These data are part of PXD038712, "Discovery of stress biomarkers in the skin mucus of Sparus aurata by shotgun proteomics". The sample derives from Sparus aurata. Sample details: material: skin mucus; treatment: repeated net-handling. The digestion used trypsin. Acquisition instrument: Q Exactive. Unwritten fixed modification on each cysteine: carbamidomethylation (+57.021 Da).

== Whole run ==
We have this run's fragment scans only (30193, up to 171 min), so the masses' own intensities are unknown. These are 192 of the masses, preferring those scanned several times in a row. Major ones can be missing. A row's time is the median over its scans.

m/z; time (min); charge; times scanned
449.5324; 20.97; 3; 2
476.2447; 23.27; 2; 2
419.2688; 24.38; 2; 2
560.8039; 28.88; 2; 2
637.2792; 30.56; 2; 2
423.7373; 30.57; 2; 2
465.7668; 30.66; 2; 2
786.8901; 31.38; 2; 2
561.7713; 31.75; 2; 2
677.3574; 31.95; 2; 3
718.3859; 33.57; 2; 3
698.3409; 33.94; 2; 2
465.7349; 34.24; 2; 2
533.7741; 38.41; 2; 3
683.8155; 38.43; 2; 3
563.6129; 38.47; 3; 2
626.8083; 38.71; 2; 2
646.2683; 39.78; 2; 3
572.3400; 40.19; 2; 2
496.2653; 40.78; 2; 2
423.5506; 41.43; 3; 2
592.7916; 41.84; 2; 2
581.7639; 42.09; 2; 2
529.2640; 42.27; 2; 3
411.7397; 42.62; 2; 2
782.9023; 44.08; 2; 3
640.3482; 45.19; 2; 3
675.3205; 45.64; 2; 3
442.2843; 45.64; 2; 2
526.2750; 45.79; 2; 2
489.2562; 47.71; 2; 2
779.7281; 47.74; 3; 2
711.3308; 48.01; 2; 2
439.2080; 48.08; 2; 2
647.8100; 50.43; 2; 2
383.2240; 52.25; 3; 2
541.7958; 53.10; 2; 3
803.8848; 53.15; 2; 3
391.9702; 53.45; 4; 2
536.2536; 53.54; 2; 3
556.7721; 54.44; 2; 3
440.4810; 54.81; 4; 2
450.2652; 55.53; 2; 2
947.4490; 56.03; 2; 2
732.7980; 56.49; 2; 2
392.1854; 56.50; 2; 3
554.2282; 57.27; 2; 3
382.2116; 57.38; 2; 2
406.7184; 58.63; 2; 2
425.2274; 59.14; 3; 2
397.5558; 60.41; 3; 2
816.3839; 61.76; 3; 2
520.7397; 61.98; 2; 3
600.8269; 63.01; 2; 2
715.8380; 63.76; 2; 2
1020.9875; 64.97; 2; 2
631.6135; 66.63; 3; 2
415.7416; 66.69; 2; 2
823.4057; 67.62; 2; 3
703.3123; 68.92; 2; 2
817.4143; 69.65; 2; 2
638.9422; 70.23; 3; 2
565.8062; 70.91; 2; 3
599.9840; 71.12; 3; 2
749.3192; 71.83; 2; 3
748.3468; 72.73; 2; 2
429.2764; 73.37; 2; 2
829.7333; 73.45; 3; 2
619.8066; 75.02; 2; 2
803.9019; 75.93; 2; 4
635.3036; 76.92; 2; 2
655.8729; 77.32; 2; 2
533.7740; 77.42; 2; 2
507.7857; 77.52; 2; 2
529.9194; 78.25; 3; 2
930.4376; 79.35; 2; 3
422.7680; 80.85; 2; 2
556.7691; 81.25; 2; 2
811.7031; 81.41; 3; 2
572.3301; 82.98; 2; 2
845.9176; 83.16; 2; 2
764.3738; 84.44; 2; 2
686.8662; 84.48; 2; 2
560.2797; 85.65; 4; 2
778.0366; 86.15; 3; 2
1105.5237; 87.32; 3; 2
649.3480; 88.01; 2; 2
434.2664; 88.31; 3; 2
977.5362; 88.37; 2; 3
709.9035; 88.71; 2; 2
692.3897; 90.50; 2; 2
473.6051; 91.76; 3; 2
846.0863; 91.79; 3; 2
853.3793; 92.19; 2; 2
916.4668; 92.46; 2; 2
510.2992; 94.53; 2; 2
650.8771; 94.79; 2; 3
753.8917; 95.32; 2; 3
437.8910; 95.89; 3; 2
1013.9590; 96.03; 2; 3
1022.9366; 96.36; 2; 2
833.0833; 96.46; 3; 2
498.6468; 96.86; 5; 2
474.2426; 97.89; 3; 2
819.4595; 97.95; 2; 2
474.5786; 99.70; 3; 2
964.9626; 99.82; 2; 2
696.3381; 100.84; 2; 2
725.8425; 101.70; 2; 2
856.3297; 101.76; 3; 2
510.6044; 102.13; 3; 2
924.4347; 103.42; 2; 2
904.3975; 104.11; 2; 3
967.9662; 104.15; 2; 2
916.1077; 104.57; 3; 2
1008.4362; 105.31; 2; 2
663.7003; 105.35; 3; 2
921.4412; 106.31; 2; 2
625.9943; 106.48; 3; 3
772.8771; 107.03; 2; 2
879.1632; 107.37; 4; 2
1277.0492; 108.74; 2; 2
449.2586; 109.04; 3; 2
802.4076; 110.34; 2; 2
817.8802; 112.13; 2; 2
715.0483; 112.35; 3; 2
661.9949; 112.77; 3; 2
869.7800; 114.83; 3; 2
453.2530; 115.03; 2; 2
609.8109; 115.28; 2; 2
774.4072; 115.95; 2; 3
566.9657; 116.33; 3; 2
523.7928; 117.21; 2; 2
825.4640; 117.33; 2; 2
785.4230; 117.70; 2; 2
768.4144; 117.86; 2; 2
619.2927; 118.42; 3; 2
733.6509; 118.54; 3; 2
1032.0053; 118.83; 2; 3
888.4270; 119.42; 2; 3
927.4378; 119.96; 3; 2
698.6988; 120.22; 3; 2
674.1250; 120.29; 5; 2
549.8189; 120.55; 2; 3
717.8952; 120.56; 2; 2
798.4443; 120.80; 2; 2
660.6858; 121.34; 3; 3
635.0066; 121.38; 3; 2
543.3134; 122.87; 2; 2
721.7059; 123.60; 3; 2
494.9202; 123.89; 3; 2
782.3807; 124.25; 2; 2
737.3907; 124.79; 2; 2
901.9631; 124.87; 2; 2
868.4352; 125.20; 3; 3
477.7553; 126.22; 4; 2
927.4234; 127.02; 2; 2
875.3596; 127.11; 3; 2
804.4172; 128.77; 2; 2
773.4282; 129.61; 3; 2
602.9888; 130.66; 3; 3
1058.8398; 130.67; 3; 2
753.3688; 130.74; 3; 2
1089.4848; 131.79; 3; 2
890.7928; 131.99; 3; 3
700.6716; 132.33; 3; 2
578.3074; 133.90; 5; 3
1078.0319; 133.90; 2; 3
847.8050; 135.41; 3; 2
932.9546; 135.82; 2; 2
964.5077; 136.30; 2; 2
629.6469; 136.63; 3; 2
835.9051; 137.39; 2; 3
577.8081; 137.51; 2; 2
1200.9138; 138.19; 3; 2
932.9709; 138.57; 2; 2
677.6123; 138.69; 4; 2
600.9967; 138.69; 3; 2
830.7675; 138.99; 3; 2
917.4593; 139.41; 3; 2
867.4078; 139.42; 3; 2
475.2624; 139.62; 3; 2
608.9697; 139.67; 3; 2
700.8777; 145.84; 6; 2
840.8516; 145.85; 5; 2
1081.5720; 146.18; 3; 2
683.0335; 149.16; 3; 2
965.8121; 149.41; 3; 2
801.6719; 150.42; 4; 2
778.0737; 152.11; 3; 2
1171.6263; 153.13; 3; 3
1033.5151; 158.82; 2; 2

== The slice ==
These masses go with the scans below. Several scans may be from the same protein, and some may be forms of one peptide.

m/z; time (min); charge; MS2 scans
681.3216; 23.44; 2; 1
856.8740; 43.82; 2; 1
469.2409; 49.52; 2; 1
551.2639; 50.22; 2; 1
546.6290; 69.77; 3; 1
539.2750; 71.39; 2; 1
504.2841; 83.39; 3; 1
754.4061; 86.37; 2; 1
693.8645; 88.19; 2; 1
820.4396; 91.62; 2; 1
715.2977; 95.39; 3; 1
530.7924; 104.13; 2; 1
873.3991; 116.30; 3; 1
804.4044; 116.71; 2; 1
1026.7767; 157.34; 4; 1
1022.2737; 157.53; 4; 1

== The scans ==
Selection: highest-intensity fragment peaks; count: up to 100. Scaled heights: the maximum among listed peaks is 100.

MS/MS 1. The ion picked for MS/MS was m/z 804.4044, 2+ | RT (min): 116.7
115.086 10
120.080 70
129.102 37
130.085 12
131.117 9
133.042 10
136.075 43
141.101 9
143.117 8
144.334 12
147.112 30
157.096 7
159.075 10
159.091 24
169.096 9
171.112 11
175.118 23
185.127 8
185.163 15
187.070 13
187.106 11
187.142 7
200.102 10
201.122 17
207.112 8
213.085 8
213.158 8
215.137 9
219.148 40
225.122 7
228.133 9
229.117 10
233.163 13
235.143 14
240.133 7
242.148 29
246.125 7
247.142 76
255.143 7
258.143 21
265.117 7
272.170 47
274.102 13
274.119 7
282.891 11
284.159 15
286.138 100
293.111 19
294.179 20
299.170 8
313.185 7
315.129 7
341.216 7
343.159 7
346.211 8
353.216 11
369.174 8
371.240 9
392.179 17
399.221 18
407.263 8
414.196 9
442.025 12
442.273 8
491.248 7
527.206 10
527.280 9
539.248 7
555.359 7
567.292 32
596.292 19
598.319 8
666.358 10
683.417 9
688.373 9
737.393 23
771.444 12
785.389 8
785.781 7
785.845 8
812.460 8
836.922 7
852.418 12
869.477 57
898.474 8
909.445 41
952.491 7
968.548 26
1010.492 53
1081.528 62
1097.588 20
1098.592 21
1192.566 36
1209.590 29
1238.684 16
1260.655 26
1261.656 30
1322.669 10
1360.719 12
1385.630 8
Fragment annotation: 120.080 [imm F], 129.102 [y1-H2O], 130.085 [y1-NH3], 133.042 [imm C(cam)], 147.112 [y1], 159.075 [a2], 187.070 [b2], 258.143 [a3], 274.102 [internal-TGD], 286.138 [b3], 294.179 [y2], 313.185 [internal-IQA], 341.216 [internal-VIQ], 343.159 [internal-GDAV], 399.221 [b4], 407.263 [y3], 527.280 [b5], 567.292 [y4], 596.292 [y11-H2O++], 598.319 [b6], 666.358 [y5], 737.393 [y6], 852.418 [y7], 909.445 [y8], 1010.492 [y9], 1081.528 [y10], 1192.566 [y11-NH3], 1209.590 [y11], 1322.669 [y12]
Possible peptides:
  ADVIQATGDAVCIFK (0.90)
From: FACT complex subunit SSRP1 (SSRP1, A0A671V7V2)
Likely also present: VFVYEVGEQIAVPR/2 at m/z 803.44, with 175.118 [y1], 247.142 [b2], 272.170 [y2], 346.211 [b3], 371.240 [y3], 442.273 [y4], 555.359 [y5], 683.417 [y6], 812.460 [y7], 869.477 [y8], 968.548 [y9], 1097.588 [y10], 1260.655 [y11]

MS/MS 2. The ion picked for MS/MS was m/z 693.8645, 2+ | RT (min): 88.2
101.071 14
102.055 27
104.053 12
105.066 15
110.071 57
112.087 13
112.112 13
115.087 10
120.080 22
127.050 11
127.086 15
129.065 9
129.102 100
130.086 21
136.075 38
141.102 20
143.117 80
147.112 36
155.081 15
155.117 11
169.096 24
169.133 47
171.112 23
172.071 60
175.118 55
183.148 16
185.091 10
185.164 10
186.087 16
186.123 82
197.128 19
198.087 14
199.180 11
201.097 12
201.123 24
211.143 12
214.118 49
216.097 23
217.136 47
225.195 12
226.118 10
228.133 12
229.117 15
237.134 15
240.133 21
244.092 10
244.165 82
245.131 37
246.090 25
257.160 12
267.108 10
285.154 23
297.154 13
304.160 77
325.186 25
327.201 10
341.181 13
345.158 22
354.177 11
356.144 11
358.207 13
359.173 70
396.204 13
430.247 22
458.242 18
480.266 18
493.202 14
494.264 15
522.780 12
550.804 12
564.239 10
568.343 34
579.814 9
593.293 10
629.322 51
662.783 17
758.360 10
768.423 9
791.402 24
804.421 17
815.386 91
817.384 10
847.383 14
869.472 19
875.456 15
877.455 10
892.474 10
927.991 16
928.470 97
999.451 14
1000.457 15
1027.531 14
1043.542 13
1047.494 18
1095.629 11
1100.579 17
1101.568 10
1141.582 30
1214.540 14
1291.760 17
Fragment annotation: 102.055 [imm E], 104.053 [imm M], 112.087 [imm R-NH3], 175.118 [y1], 217.136 [a2], 245.131 [b2], 304.160 [y2], 327.201 [internal-NVI], 345.158 [internal-MNV], 359.173 [b3], 430.247 [a4], 458.242 [b4], 629.322 [y5], 758.360 [y6], 815.386 [y7], 928.470 [y8], 1027.531 [y9], 1141.582 [y10]
Possible peptides:
  IMNVIGEPIDER via the M+1 peak (0.90)
From: ATP synthase subunit beta (ATP5F1B, A0A671YXY2)

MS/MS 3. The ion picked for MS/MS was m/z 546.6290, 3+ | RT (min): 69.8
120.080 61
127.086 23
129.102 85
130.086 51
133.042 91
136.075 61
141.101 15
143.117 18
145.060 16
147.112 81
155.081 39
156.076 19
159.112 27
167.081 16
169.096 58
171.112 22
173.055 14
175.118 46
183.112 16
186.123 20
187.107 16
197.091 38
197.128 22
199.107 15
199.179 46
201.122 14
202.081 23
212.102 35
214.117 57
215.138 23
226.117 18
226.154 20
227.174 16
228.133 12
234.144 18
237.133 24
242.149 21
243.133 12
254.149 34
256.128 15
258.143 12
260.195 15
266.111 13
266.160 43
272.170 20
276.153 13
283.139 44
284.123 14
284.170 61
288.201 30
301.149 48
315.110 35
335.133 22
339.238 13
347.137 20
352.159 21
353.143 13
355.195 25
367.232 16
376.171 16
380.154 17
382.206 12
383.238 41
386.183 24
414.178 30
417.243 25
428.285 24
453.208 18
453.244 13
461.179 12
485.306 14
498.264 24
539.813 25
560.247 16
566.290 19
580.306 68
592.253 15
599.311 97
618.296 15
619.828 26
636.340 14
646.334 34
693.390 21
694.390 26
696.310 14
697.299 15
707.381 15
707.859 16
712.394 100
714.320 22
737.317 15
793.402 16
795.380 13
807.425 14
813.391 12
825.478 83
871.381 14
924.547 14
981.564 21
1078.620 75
Fragment annotation: 129.102 [y1-H2O], 130.086 [y1-NH3], 133.042 [imm C(cam)], 147.112 [y1], 186.123 [a2], 197.091 [b2-NH3], 214.117 [b2], 254.149 [internal-PGV], 266.160 [y2-H2O], 283.139 [b3-H2O], 284.123 [b3-NH3], 284.170 [y2], 301.149 [b3], 315.110 [internal-CPG], 347.137 [internal-SVC], 352.159 [internal-DVH], 367.232 [internal-PGVI], 382.206 [b4-H2O], 383.238 [y3], 414.178 [internal-VCPG], 453.208 [internal-TDVH], 461.179 [internal-NSVC], 498.264 [y4], 539.813 [y10++], 560.247 [b5], 599.311 [y5], 619.828 [y11++], 694.390 [y6-H2O], 696.310 [b7-H2O], 697.299 [b7-NH3], 712.394 [y6], 714.320 [b7], 795.380 [b8-H2O], 813.391 [b8], 825.478 [y7], 924.547 [y8], 981.564 [y9], 1078.620 [y10]
Possible peptides:
  VNSVCPGVIITDVHK (0.99)
From: Zgc:101858 (zgc:101858, A0A671XMP5)

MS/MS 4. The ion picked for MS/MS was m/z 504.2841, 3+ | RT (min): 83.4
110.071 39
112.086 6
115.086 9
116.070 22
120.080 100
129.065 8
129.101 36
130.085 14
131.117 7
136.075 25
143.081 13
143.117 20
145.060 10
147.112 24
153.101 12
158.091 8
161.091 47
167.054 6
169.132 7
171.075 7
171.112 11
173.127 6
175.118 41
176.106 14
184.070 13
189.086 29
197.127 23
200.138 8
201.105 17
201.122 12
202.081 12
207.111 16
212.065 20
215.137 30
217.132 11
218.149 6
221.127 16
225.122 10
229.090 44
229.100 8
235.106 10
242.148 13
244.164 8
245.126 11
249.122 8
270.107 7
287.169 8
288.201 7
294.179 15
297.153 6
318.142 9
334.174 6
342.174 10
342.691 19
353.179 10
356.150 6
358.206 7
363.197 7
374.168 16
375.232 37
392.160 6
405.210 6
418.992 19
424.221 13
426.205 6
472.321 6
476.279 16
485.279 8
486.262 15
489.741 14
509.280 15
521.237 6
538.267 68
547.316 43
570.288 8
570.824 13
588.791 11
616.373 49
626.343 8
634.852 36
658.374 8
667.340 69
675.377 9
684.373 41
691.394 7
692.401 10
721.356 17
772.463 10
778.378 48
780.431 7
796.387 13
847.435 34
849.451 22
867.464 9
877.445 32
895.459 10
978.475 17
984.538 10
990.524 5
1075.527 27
Fragment annotation: 112.086 [imm R-NH3], 158.091 [y1-NH3], 175.118 [y1], 215.137 [a2], 225.122 [b2-H2O], 270.107 [internal-PDG], 288.201 [y2], 353.179 [b3-H2O], 358.206 [y3-NH3], 375.232 [y3], 426.205 [internal-RPDG], 485.279 [y4-H2O], 486.262 [y4-NH3], 509.280 [b4-H2O], 570.824 [y10++], 616.373 [y5], 626.343 [y11-NH3++], 634.852 [y11++], 691.394 [y12++], 721.356 [b6-H2O], 772.463 [y7], 778.378 [b7-H2O], 796.387 [b7], 867.464 [a8], 877.445 [b8-H2O], 895.459 [b8], 984.538 [y9], 990.524 [b9-H2O]
Possible peptides:
  ELQRPDGVLQSLR (0.99)
From: Tubulin-specific chaperone E (tbce, A0A671VGP7)
Likely also present: TSFTPMYHAITSR/3 at m/z 504.58, with 189.086 [b2], 363.197 [y3], 476.279 [y4], 547.316 [y5], 684.373 [y6], 847.435 [y7], 978.475 [y8], 1075.527 [y9]

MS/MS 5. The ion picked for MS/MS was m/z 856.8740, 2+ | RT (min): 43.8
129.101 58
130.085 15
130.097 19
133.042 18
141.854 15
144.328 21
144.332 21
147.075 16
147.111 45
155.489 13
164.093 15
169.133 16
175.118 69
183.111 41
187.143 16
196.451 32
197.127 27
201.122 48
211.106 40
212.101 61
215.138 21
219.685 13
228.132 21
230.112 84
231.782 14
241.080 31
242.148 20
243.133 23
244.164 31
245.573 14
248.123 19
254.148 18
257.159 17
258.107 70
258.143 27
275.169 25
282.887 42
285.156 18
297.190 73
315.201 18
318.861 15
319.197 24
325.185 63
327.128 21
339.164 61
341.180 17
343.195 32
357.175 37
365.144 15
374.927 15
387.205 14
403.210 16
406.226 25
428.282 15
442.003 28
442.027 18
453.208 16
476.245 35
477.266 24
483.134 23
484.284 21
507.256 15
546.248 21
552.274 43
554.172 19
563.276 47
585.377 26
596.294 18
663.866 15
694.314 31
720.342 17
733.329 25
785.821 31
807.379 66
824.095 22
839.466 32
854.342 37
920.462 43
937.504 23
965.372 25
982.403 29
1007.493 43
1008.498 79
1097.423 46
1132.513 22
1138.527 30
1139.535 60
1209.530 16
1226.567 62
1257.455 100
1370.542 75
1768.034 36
Fragment annotation: 129.101 [y1-H2O], 130.085 [y1-NH3], 133.042 [imm C(cam)], 147.111 [y1], 212.101 [b3-H2O], 230.112 [b3], 257.159 [y2-H2O], 258.143 [y2-NH3], 275.169 [y2], 315.201 [a4], 325.185 [b4-H2O], 343.195 [b4], 387.205 [internal-ILC], 476.245 [y4], 546.248 [y5-NH3], 563.276 [y5], 694.314 [y6], 854.342 [y7], 965.372 [y8-NH3], 982.403 [y8], 1097.423 [y9], 1257.455 [y10], 1370.542 [y11]
Possible peptides:
  AGTILCDQCMSSNQK (0.99)
From: GATA zinc finger domain containing 2Ab (GATAD2A, A0A671UCR2)
Likely also present: EVQESMSISNEASTAK/2 at m/z 855.89, with 319.197 [y3], 357.175 [b3], 406.226 [y4], 477.266 [y5], 720.342 [y7], 807.379 [y8], 920.462 [y9], 1007.493 [y10], 1138.527 [y11]

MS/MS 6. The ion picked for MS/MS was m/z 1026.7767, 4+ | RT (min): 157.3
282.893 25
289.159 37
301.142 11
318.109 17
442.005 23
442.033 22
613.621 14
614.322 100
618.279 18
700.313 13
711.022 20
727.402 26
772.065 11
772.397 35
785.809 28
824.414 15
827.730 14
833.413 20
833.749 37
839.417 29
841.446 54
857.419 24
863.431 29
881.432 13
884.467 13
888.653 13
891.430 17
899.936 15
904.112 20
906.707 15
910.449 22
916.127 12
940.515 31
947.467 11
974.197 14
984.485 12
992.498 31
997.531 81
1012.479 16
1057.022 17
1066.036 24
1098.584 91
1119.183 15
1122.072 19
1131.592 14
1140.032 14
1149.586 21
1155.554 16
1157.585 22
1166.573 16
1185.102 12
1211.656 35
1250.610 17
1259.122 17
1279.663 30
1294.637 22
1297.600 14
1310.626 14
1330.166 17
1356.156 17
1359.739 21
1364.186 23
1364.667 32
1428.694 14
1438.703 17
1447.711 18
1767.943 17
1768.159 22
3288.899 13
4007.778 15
Fragment annotation: 289.159 [y3], 614.322 [y6], 711.022 [b20+++], 727.402 [y7], 772.397 [b22+++], 824.414 [y8-NH3], 841.446 [y8], 863.431 [b25+++], 891.430 [b17-H2O++], 916.127 [b27+++], 940.515 [y9], 992.498 [b19++], 997.531 [y10], 1057.022 [b20-H2O++], 1066.036 [b20++], 1098.584 [y11], 1149.586 [b22-NH3++], 1211.656 [y12], 1250.610 [b24-NH3++], 1259.122 [b24++], 1294.637 [b25++], 1330.166 [b26++], 1364.667 [b27-H2O++], 1438.703 [b28-NH3++]
Possible peptides:
  Q[Deamidated]THALGRPGEVEEVAHSIAFLASDAASFITGVNLPIDGGR (0.20)
  QTHALGRPGEVEEVAHSIAFLASDAASFITGVNLPIDGGR via the M+1 peak (0.15)
  another sequence or form (0.65)
From: Zgc:101858 (zgc:101858, A0A671XMP5), if the peptide is right

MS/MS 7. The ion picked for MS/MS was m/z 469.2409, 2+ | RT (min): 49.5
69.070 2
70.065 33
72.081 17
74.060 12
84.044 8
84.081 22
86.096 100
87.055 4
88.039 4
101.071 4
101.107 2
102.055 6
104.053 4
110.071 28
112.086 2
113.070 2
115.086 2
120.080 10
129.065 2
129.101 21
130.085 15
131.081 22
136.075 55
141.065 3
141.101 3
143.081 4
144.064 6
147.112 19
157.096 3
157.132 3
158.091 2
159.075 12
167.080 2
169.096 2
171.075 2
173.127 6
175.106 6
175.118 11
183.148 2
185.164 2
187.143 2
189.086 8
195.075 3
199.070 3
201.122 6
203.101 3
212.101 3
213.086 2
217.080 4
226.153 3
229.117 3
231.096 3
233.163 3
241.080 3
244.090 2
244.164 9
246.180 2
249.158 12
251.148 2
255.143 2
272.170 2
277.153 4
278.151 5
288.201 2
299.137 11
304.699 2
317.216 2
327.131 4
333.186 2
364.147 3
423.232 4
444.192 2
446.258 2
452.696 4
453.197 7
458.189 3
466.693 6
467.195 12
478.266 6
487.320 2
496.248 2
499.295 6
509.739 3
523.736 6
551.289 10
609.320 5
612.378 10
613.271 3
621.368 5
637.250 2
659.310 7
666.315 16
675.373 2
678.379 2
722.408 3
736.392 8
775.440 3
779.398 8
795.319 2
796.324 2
Fragment annotation: 74.060 [imm T], 84.044 [imm Q-NH3], 86.096 [imm L/I], 88.039 [imm D], 101.071 [imm Q], 112.086 [imm R-NH3], 120.080 [imm F], 131.081 [a2], 141.065 [b2-H2O], 158.091 [y1-NH3], 159.075 [b2], 175.118 [y1], 244.164 [a3], 423.232 [y3], 551.289 [y4], 666.315 [y5], 779.398 [y6]
Possible peptides:
  SAIDQFTR (0.99)
From: Zgc:101858 (zgc:101858, A0A671XMP5)

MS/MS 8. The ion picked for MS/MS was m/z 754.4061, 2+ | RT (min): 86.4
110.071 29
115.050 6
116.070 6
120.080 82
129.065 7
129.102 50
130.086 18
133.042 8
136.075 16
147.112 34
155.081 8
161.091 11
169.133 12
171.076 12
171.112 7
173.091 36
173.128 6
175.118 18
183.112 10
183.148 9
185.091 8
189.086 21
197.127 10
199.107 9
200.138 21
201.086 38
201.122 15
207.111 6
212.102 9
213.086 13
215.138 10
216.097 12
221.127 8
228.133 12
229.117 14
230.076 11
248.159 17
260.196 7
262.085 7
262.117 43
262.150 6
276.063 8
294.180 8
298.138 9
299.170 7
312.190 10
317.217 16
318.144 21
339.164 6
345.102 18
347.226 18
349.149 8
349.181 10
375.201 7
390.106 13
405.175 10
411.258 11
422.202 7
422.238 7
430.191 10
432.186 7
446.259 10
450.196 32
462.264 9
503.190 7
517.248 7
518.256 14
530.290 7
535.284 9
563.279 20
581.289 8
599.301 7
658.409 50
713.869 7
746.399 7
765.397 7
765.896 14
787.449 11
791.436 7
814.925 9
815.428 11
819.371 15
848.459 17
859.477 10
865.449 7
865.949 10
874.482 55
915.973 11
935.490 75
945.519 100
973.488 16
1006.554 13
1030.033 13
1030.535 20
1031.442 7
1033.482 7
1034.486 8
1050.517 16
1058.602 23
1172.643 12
Fragment annotation: 120.080 [imm F], 129.102 [y1-H2O], 130.086 [y1-NH3], 147.112 [y1], 161.091 [a2], 171.076 [b2-H2O], 189.086 [b2], 248.159 [y2], 294.180 [internal-PTI-H2O], 299.170 [internal-NIA], 312.190 [internal-PTI], 318.144 [b3-H2O], 347.226 [y3], 349.149 [internal-SFN], 375.201 [internal-FNI], 411.258 [internal-PTIV], 422.202 [a4], 432.186 [b4-H2O], 450.196 [b4], 535.284 [a5], 563.279 [b5], 658.409 [y6], 787.449 [y7], 874.482 [y8], 945.519 [y9], 1058.602 [y10], 1172.643 [y11]
Possible peptides:
  TSFNIASEPTIVTK (0.99)
From: Metalloendopeptidase (MEP1B, A0A671UT47)
Likely also present: GGDDLDPNYVLSSR/2 at m/z 754.36, with 115.050 [b2], 175.118 [y1], 230.076 [b3], 262.150 [y2], 345.102 [b4], 349.181 [y3], 462.264 [y4], 935.490 [y8], 1050.517 [y9]

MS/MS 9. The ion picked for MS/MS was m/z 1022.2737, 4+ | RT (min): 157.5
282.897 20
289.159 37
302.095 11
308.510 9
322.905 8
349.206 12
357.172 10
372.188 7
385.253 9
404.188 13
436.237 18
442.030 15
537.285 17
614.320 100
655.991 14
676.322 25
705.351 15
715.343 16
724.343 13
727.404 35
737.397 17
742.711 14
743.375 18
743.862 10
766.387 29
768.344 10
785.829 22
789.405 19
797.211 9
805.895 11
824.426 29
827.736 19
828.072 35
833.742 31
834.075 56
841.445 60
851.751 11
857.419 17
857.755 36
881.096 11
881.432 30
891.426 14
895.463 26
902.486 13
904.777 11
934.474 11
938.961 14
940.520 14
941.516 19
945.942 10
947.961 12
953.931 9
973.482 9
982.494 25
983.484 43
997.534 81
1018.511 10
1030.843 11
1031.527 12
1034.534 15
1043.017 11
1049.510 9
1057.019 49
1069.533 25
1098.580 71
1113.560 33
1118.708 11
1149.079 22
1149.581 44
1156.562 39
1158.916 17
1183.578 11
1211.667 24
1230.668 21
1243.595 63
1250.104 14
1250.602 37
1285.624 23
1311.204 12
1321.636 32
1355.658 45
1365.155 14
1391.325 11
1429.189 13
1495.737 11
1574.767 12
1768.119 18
Fragment annotation: 289.159 [y3], 372.188 [internal-TGVN], 404.188 [y4], 614.320 [y6], 655.991 [b19+++], 727.404 [y7], 742.711 [b21+++], 743.862 [b14++], 766.387 [b22+++], 824.426 [y8-NH3], 833.742 [b24+++], 834.075 [b24+++ isotope], 841.445 [y8], 857.419 [b25+++], 857.755 [b25+++ isotope], 881.096 [b26+++], 881.432 [b26+++ isotope], 891.426 [b17++], 938.961 [b18-H2O++], 940.520 [y9], 947.961 [b18++], 983.484 [b19++], 997.534 [y10], 1049.510 [b31+++], 1057.019 [b20++], 1098.580 [y11], 1113.560 [b21++], 1149.079 [b22++], 1149.581 [b22++ isotope], 1183.578 [b23-H2O++], 1211.667 [y12], 1250.104 [b24++], 1250.602 [b24++ isotope], 1285.624 [b25++], 1355.658 [b27-H2O++], 1429.189 [b28-H2O++]
Possible peptides:
  [Gln->pyro-Glu]-QTHALGRPGEVEEVAHSIAFLASDAASFITGVNLPIDGGR (0.90)
From: Zgc:101858 (zgc:101858, A0A671XMP5)
Likely also present: LLDGEGGGSISSSSLSSSSLSSSSASTVTSTTK/3 at m/z 1022.15, with 349.206 [y3], 436.237 [y4], 537.285 [y5], 737.397 [y7], 895.463 [y9], 982.494 [y10], 1069.533 [y11], 1156.562 [y12], 1243.595 [y13]

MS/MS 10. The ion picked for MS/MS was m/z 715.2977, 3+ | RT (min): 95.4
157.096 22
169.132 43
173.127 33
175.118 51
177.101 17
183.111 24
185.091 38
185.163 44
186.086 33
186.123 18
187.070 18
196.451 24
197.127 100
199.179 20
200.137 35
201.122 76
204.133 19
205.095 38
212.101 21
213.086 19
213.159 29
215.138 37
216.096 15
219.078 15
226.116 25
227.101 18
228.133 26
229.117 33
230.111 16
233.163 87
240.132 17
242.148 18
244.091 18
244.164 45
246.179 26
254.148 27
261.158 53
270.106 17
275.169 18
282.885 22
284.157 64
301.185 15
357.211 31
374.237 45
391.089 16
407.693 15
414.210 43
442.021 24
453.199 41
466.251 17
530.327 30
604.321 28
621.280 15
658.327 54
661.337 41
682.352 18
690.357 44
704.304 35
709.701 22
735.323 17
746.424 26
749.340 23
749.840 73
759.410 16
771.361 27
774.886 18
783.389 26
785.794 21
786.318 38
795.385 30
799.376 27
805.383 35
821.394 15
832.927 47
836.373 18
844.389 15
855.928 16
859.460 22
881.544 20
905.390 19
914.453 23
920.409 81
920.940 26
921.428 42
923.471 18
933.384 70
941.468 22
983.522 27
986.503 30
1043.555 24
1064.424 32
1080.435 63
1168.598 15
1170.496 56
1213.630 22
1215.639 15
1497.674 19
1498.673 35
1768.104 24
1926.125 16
Fragment annotation: 357.211 [y3-NH3], 374.237 [y3], 414.210 [b3], 530.327 [y5], 690.357 [y6], 786.318 [b6], 805.383 [y7], 905.390 [a7], 920.409 [y8], 933.384 [b7], 1064.424 [b8], 1080.435 [y9]
Possible peptides:
  LYHPDCFMCDDCGVNLK (0.99)
From: PDZ and LIM domain protein 4 (PDLIM4, A0A671X9F8)

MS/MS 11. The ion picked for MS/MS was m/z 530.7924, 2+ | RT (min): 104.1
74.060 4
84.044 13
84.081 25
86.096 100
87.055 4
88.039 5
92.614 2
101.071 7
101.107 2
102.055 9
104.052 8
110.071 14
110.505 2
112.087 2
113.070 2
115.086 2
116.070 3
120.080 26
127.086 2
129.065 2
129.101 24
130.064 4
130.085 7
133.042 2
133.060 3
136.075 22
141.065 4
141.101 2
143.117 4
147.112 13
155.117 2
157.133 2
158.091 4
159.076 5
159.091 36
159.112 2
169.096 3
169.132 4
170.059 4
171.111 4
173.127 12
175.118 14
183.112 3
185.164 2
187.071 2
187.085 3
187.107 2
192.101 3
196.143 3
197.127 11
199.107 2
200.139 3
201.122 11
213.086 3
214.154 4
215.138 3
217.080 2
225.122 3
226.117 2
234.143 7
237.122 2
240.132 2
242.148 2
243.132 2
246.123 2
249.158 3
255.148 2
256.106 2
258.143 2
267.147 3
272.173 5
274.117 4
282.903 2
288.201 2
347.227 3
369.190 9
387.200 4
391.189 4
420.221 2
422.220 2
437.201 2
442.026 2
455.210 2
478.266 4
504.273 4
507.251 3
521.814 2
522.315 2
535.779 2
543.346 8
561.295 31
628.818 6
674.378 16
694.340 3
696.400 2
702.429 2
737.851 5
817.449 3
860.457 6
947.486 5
Fragment annotation: 84.044 [imm E-H2O], 86.096 [imm L/I], 102.055 [imm E], 112.087 [imm R-NH3], 143.117 [internal-LG-CO], 158.091 [y1-NH3], 159.091 [imm W], 171.111 [internal-LG], 173.127 [a2], 175.118 [y1], 183.112 [b2-H2O], 201.122 [b2], 217.080 [internal-SE], 240.132 [internal-GIS-H2O], 246.123 [internal-SW-CO], 256.106 [internal-SW-H2O], 258.143 [internal-GIS], 274.117 [internal-SW], 369.190 [b3-H2O], 387.200 [b3], 391.189 [y3], 422.220 [y7-NH3++], 504.273 [y4], 561.295 [y5], 674.378 [y6], 860.457 [y7], 947.486 [y8]
Possible peptides:
  LSWLGISER (0.99)
From: Tubulin-specific chaperone E (tbce, A0A671VGP7)

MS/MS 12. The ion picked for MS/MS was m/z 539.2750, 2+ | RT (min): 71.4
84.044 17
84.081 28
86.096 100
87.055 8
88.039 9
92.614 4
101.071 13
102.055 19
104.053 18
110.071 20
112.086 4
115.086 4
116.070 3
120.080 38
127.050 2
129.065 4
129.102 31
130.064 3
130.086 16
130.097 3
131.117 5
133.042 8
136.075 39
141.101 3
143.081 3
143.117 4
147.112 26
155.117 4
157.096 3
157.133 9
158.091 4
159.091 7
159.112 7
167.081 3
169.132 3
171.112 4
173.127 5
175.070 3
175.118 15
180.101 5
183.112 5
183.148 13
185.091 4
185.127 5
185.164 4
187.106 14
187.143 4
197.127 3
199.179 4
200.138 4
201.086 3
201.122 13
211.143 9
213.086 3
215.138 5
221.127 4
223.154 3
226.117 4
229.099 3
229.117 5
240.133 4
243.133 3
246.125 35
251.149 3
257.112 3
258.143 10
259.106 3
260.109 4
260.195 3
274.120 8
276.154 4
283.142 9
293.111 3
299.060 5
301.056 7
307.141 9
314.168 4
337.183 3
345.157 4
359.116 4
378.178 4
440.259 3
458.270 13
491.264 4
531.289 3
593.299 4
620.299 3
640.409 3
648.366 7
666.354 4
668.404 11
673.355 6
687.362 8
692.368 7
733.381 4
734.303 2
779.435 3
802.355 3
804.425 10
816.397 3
Fragment annotation: 84.044 [imm E-H2O], 84.081 [imm K-NH3], 86.096 [imm L/I], 102.055 [imm E], 129.102 [y1-H2O], 130.086 [y1-NH3], 133.042 [a1], 147.112 [y1], 246.125 [a2], 274.120 [b2], 307.141 [y2], 314.168 [internal-ALE], 345.157 [b3], 378.178 [y3], 491.264 [y4], 620.299 [y5], 733.381 [y6], 804.425 [y7]
Possible peptides:
  CIALELACK (0.99)
From: Zgc:101858 (zgc:101858, A0A671XMP5)

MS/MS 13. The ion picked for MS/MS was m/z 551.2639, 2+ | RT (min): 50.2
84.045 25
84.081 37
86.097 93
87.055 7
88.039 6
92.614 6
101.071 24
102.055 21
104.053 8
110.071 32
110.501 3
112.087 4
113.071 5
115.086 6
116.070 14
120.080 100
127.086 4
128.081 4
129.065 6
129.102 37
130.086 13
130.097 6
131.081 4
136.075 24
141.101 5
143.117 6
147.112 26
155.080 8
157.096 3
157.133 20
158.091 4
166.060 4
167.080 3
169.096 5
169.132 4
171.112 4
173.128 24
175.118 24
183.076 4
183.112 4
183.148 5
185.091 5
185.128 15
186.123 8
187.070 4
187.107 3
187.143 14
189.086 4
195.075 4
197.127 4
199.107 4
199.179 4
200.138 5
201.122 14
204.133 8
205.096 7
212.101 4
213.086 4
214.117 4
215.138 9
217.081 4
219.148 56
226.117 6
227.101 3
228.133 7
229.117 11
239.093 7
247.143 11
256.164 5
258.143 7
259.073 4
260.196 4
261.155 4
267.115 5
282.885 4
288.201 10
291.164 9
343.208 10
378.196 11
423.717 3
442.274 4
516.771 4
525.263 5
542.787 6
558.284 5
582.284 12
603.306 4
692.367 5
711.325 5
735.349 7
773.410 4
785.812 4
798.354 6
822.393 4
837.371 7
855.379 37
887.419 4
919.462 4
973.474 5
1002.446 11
Fragment annotation: 84.045 [imm E-H2O], 84.081 [imm K-NH3], 102.055 [imm E], 120.080 [imm F], 129.102 [y1-H2O], 130.086 [y1-NH3], 147.112 [y1], 186.123 [y2-H2O], 187.107 [y2-NH3], 204.133 [y2], 219.148 [a2], 247.143 [b2], 291.164 [y3], 378.196 [y4], 525.263 [y5], 582.284 [y6], 711.325 [y7], 798.354 [y8], 837.371 [y9-H2O], 855.379 [y9], 1002.446 [y10]
Possible peptides:
  VFGSEGFSSGK (0.99)
From: Tripartite motif containing 35-12 (A0A671WMY2)

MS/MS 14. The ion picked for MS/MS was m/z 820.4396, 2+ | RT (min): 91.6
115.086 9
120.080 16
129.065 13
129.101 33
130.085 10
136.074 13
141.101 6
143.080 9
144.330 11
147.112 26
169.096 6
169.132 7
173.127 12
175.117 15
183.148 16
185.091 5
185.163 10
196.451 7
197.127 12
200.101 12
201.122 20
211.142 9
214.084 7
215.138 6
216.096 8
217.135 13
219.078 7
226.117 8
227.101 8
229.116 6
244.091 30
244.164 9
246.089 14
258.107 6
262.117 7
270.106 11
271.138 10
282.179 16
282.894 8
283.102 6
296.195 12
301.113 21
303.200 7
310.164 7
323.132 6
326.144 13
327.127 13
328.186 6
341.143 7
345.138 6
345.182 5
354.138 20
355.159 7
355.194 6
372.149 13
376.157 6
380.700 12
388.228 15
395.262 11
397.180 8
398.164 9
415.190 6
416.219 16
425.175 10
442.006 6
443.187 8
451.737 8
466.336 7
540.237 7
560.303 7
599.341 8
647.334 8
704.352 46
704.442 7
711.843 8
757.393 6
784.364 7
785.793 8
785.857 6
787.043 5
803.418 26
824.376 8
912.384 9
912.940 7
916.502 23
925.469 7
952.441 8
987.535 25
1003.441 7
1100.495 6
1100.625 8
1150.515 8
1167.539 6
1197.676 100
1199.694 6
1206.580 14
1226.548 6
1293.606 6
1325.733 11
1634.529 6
Fragment annotation: 129.101 [y1-H2O], 130.085 [y1-NH3], 147.112 [y1], 200.101 [internal-AAG], 216.096 [a3], 226.117 [internal-GAP], 244.091 [b3], 258.107 [internal-DAA], 271.138 [internal-AAGA], 282.179 [internal-APL], 303.200 [y3], 345.138 [internal-SGAE], 354.138 [b5-H2O], 372.149 [b5], 395.262 [internal-PLAL], 415.190 [a6], 425.175 [b6-H2O], 443.187 [b6], 540.237 [b7], 560.303 [y6], 599.341 [y13++], 647.334 [y7], 704.352 [y8], 803.418 [y9], 916.502 [y10], 987.535 [y11], 1100.625 [y12], 1197.676 [y13], 1325.733 [y15]
Possible peptides:
  GDAAGAPLALVGSGAEGVK (0.99)
From: GATA zinc finger domain containing 2Ab (GATAD2A, A0A671UCR2)

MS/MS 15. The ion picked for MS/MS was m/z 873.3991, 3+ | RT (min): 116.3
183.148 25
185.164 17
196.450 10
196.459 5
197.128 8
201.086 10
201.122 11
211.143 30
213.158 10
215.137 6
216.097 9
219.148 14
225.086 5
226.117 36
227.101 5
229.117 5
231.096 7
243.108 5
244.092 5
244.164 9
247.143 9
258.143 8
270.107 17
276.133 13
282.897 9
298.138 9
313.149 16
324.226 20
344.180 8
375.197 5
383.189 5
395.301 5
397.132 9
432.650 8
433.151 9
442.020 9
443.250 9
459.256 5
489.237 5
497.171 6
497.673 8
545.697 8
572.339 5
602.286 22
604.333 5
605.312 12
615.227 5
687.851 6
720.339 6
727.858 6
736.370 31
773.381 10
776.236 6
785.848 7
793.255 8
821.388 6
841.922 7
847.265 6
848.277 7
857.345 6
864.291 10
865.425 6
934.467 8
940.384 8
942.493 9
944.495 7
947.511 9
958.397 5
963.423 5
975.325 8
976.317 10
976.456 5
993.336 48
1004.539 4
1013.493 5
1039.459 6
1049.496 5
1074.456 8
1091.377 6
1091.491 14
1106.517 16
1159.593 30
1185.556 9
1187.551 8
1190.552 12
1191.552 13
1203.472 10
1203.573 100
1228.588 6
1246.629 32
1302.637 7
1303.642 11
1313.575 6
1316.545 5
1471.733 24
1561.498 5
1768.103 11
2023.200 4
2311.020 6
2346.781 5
Fragment annotation: 270.107 [internal-PGD], 298.138 [internal-AEP], 324.226 [internal-PLL], 383.189 [internal-PGDL], 602.286 [y11++], 605.312 [y5], 720.339 [y6], 776.236 [b7-NH3], 793.255 [b7], 821.388 [y7], 847.265 [b8-NH3], 864.291 [b8], 934.467 [y8], 975.325 [b9-H2O], 976.317 [b9-NH3], 993.336 [b9], 1049.496 [y9], 1106.517 [y10], 1185.556 [y11-H2O], 1203.472 [b11], 1203.573 [y11], 1302.637 [y12], 1303.642 [y12 isotope], 1316.545 [b12]
Possible peptides:
  QCTDCGAAEPLLVPGDLTDEETVK (0.90)
From: Zgc:101858 (zgc:101858, A0A671XMP5)

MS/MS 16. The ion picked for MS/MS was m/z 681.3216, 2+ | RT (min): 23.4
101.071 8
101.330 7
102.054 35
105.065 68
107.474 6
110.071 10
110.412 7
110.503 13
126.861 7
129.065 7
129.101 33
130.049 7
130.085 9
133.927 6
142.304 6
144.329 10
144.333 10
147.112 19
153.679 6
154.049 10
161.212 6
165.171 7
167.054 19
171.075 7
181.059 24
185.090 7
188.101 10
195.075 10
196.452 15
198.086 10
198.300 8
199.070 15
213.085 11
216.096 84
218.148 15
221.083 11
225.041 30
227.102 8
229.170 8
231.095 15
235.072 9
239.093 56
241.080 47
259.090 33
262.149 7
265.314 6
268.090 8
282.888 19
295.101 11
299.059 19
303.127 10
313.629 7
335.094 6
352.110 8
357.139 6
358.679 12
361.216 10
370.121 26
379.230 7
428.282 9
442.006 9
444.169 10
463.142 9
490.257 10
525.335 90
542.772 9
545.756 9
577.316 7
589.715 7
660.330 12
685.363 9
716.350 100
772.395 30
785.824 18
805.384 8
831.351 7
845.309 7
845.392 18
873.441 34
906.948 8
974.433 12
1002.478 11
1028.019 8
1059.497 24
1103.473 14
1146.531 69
Fragment annotation: 101.071 [imm Q], 102.054 [imm E], 129.101 [y1-H2O], 130.085 [y1-NH3], 147.112 [y1], 188.101 [a2], 198.086 [b2-H2O], 199.070 [b2-NH3], 216.096 [b2], 218.148 [y2], 303.127 [b3], 379.230 [internal-PPLA], 428.282 [y4], 525.335 [y5], 685.363 [y6], 772.395 [y7], 873.441 [y8], 1002.478 [y9], 1059.497 [y10], 1146.531 [y11]
Possible peptides:
  SQSGETSCPPLAK (0.99)
From: D-glutamate cyclase (dglucy, A0A671TIA3)

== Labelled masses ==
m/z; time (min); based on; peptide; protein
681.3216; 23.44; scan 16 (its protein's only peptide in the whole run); SQSGETSCPPLAK; dglucy (rests on one peptide)
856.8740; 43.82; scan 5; AGTILCDQCMSSNQK; GATAD2A
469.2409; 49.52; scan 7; SAIDQFTR; Zgc:101858 (A0A671XMP5)
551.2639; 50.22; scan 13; VFGSEGFSSGK; Tripartite motif containing 35-12 (A0A671WMY2)
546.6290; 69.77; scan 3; VNSVCPGVIITDVHK; Zgc:101858 (A0A671XMP5)
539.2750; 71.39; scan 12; CIALELACK; Zgc:101858 (A0A671XMP5)
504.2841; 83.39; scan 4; ELQRPDGVLQSLR; tbce
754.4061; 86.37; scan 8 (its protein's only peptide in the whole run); TSFNIASEPTIVTK; MEP1B (rests on one peptide)
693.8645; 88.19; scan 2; IMNVIGEPIDER via the M+1 peak; ATP5F1B
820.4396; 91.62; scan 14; GDAAGAPLALVGSGAEGVK; GATAD2A
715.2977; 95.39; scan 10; LYHPDCFMCDDCGVNLK; PDLIM4
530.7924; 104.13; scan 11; LSWLGISER; tbce
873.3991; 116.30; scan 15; QCTDCGAAEPLLVPGDLTDEETVK; Zgc:101858 (A0A671XMP5)
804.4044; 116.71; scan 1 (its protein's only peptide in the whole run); ADVIQATGDAVCIFK; SSRP1 (rests on one peptide)
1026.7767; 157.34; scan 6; Q[Deamidated]THALGRPGEVEEVAHSIAFLASDAASFITGVNLPIDGGR (only a guess); Zgc:101858 (A0A671XMP5), if the peptide is right
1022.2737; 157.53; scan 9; [Gln->pyro-Glu]-QTHALGRPGEVEEVAHSIAFLASDAASFITGVNLPIDGGR; Zgc:101858 (A0A671XMP5)

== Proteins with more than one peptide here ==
- Scans 3, 7, 9, 12 and 15: 5 peptides of Zgc:101858 (zgc:101858, A0A671XMP5). These scans cover residues 86-109, 197-213, 217-231 and 249-288 of its 294 residues. Scan 6 may belong here too.
- Scans 4 and 11: 2 peptides of Tubulin-specific chaperone E (tbce, A0A671VGP7). These scans cover residues 110-118 and 238-250 of its 516 residues.
- Scans 5 and 14: 2 peptides of GATA zinc finger domain containing 2Ab (GATAD2A, A0A671UCR2). These scans cover residues 40-58 and 433-447 of its 647 residues.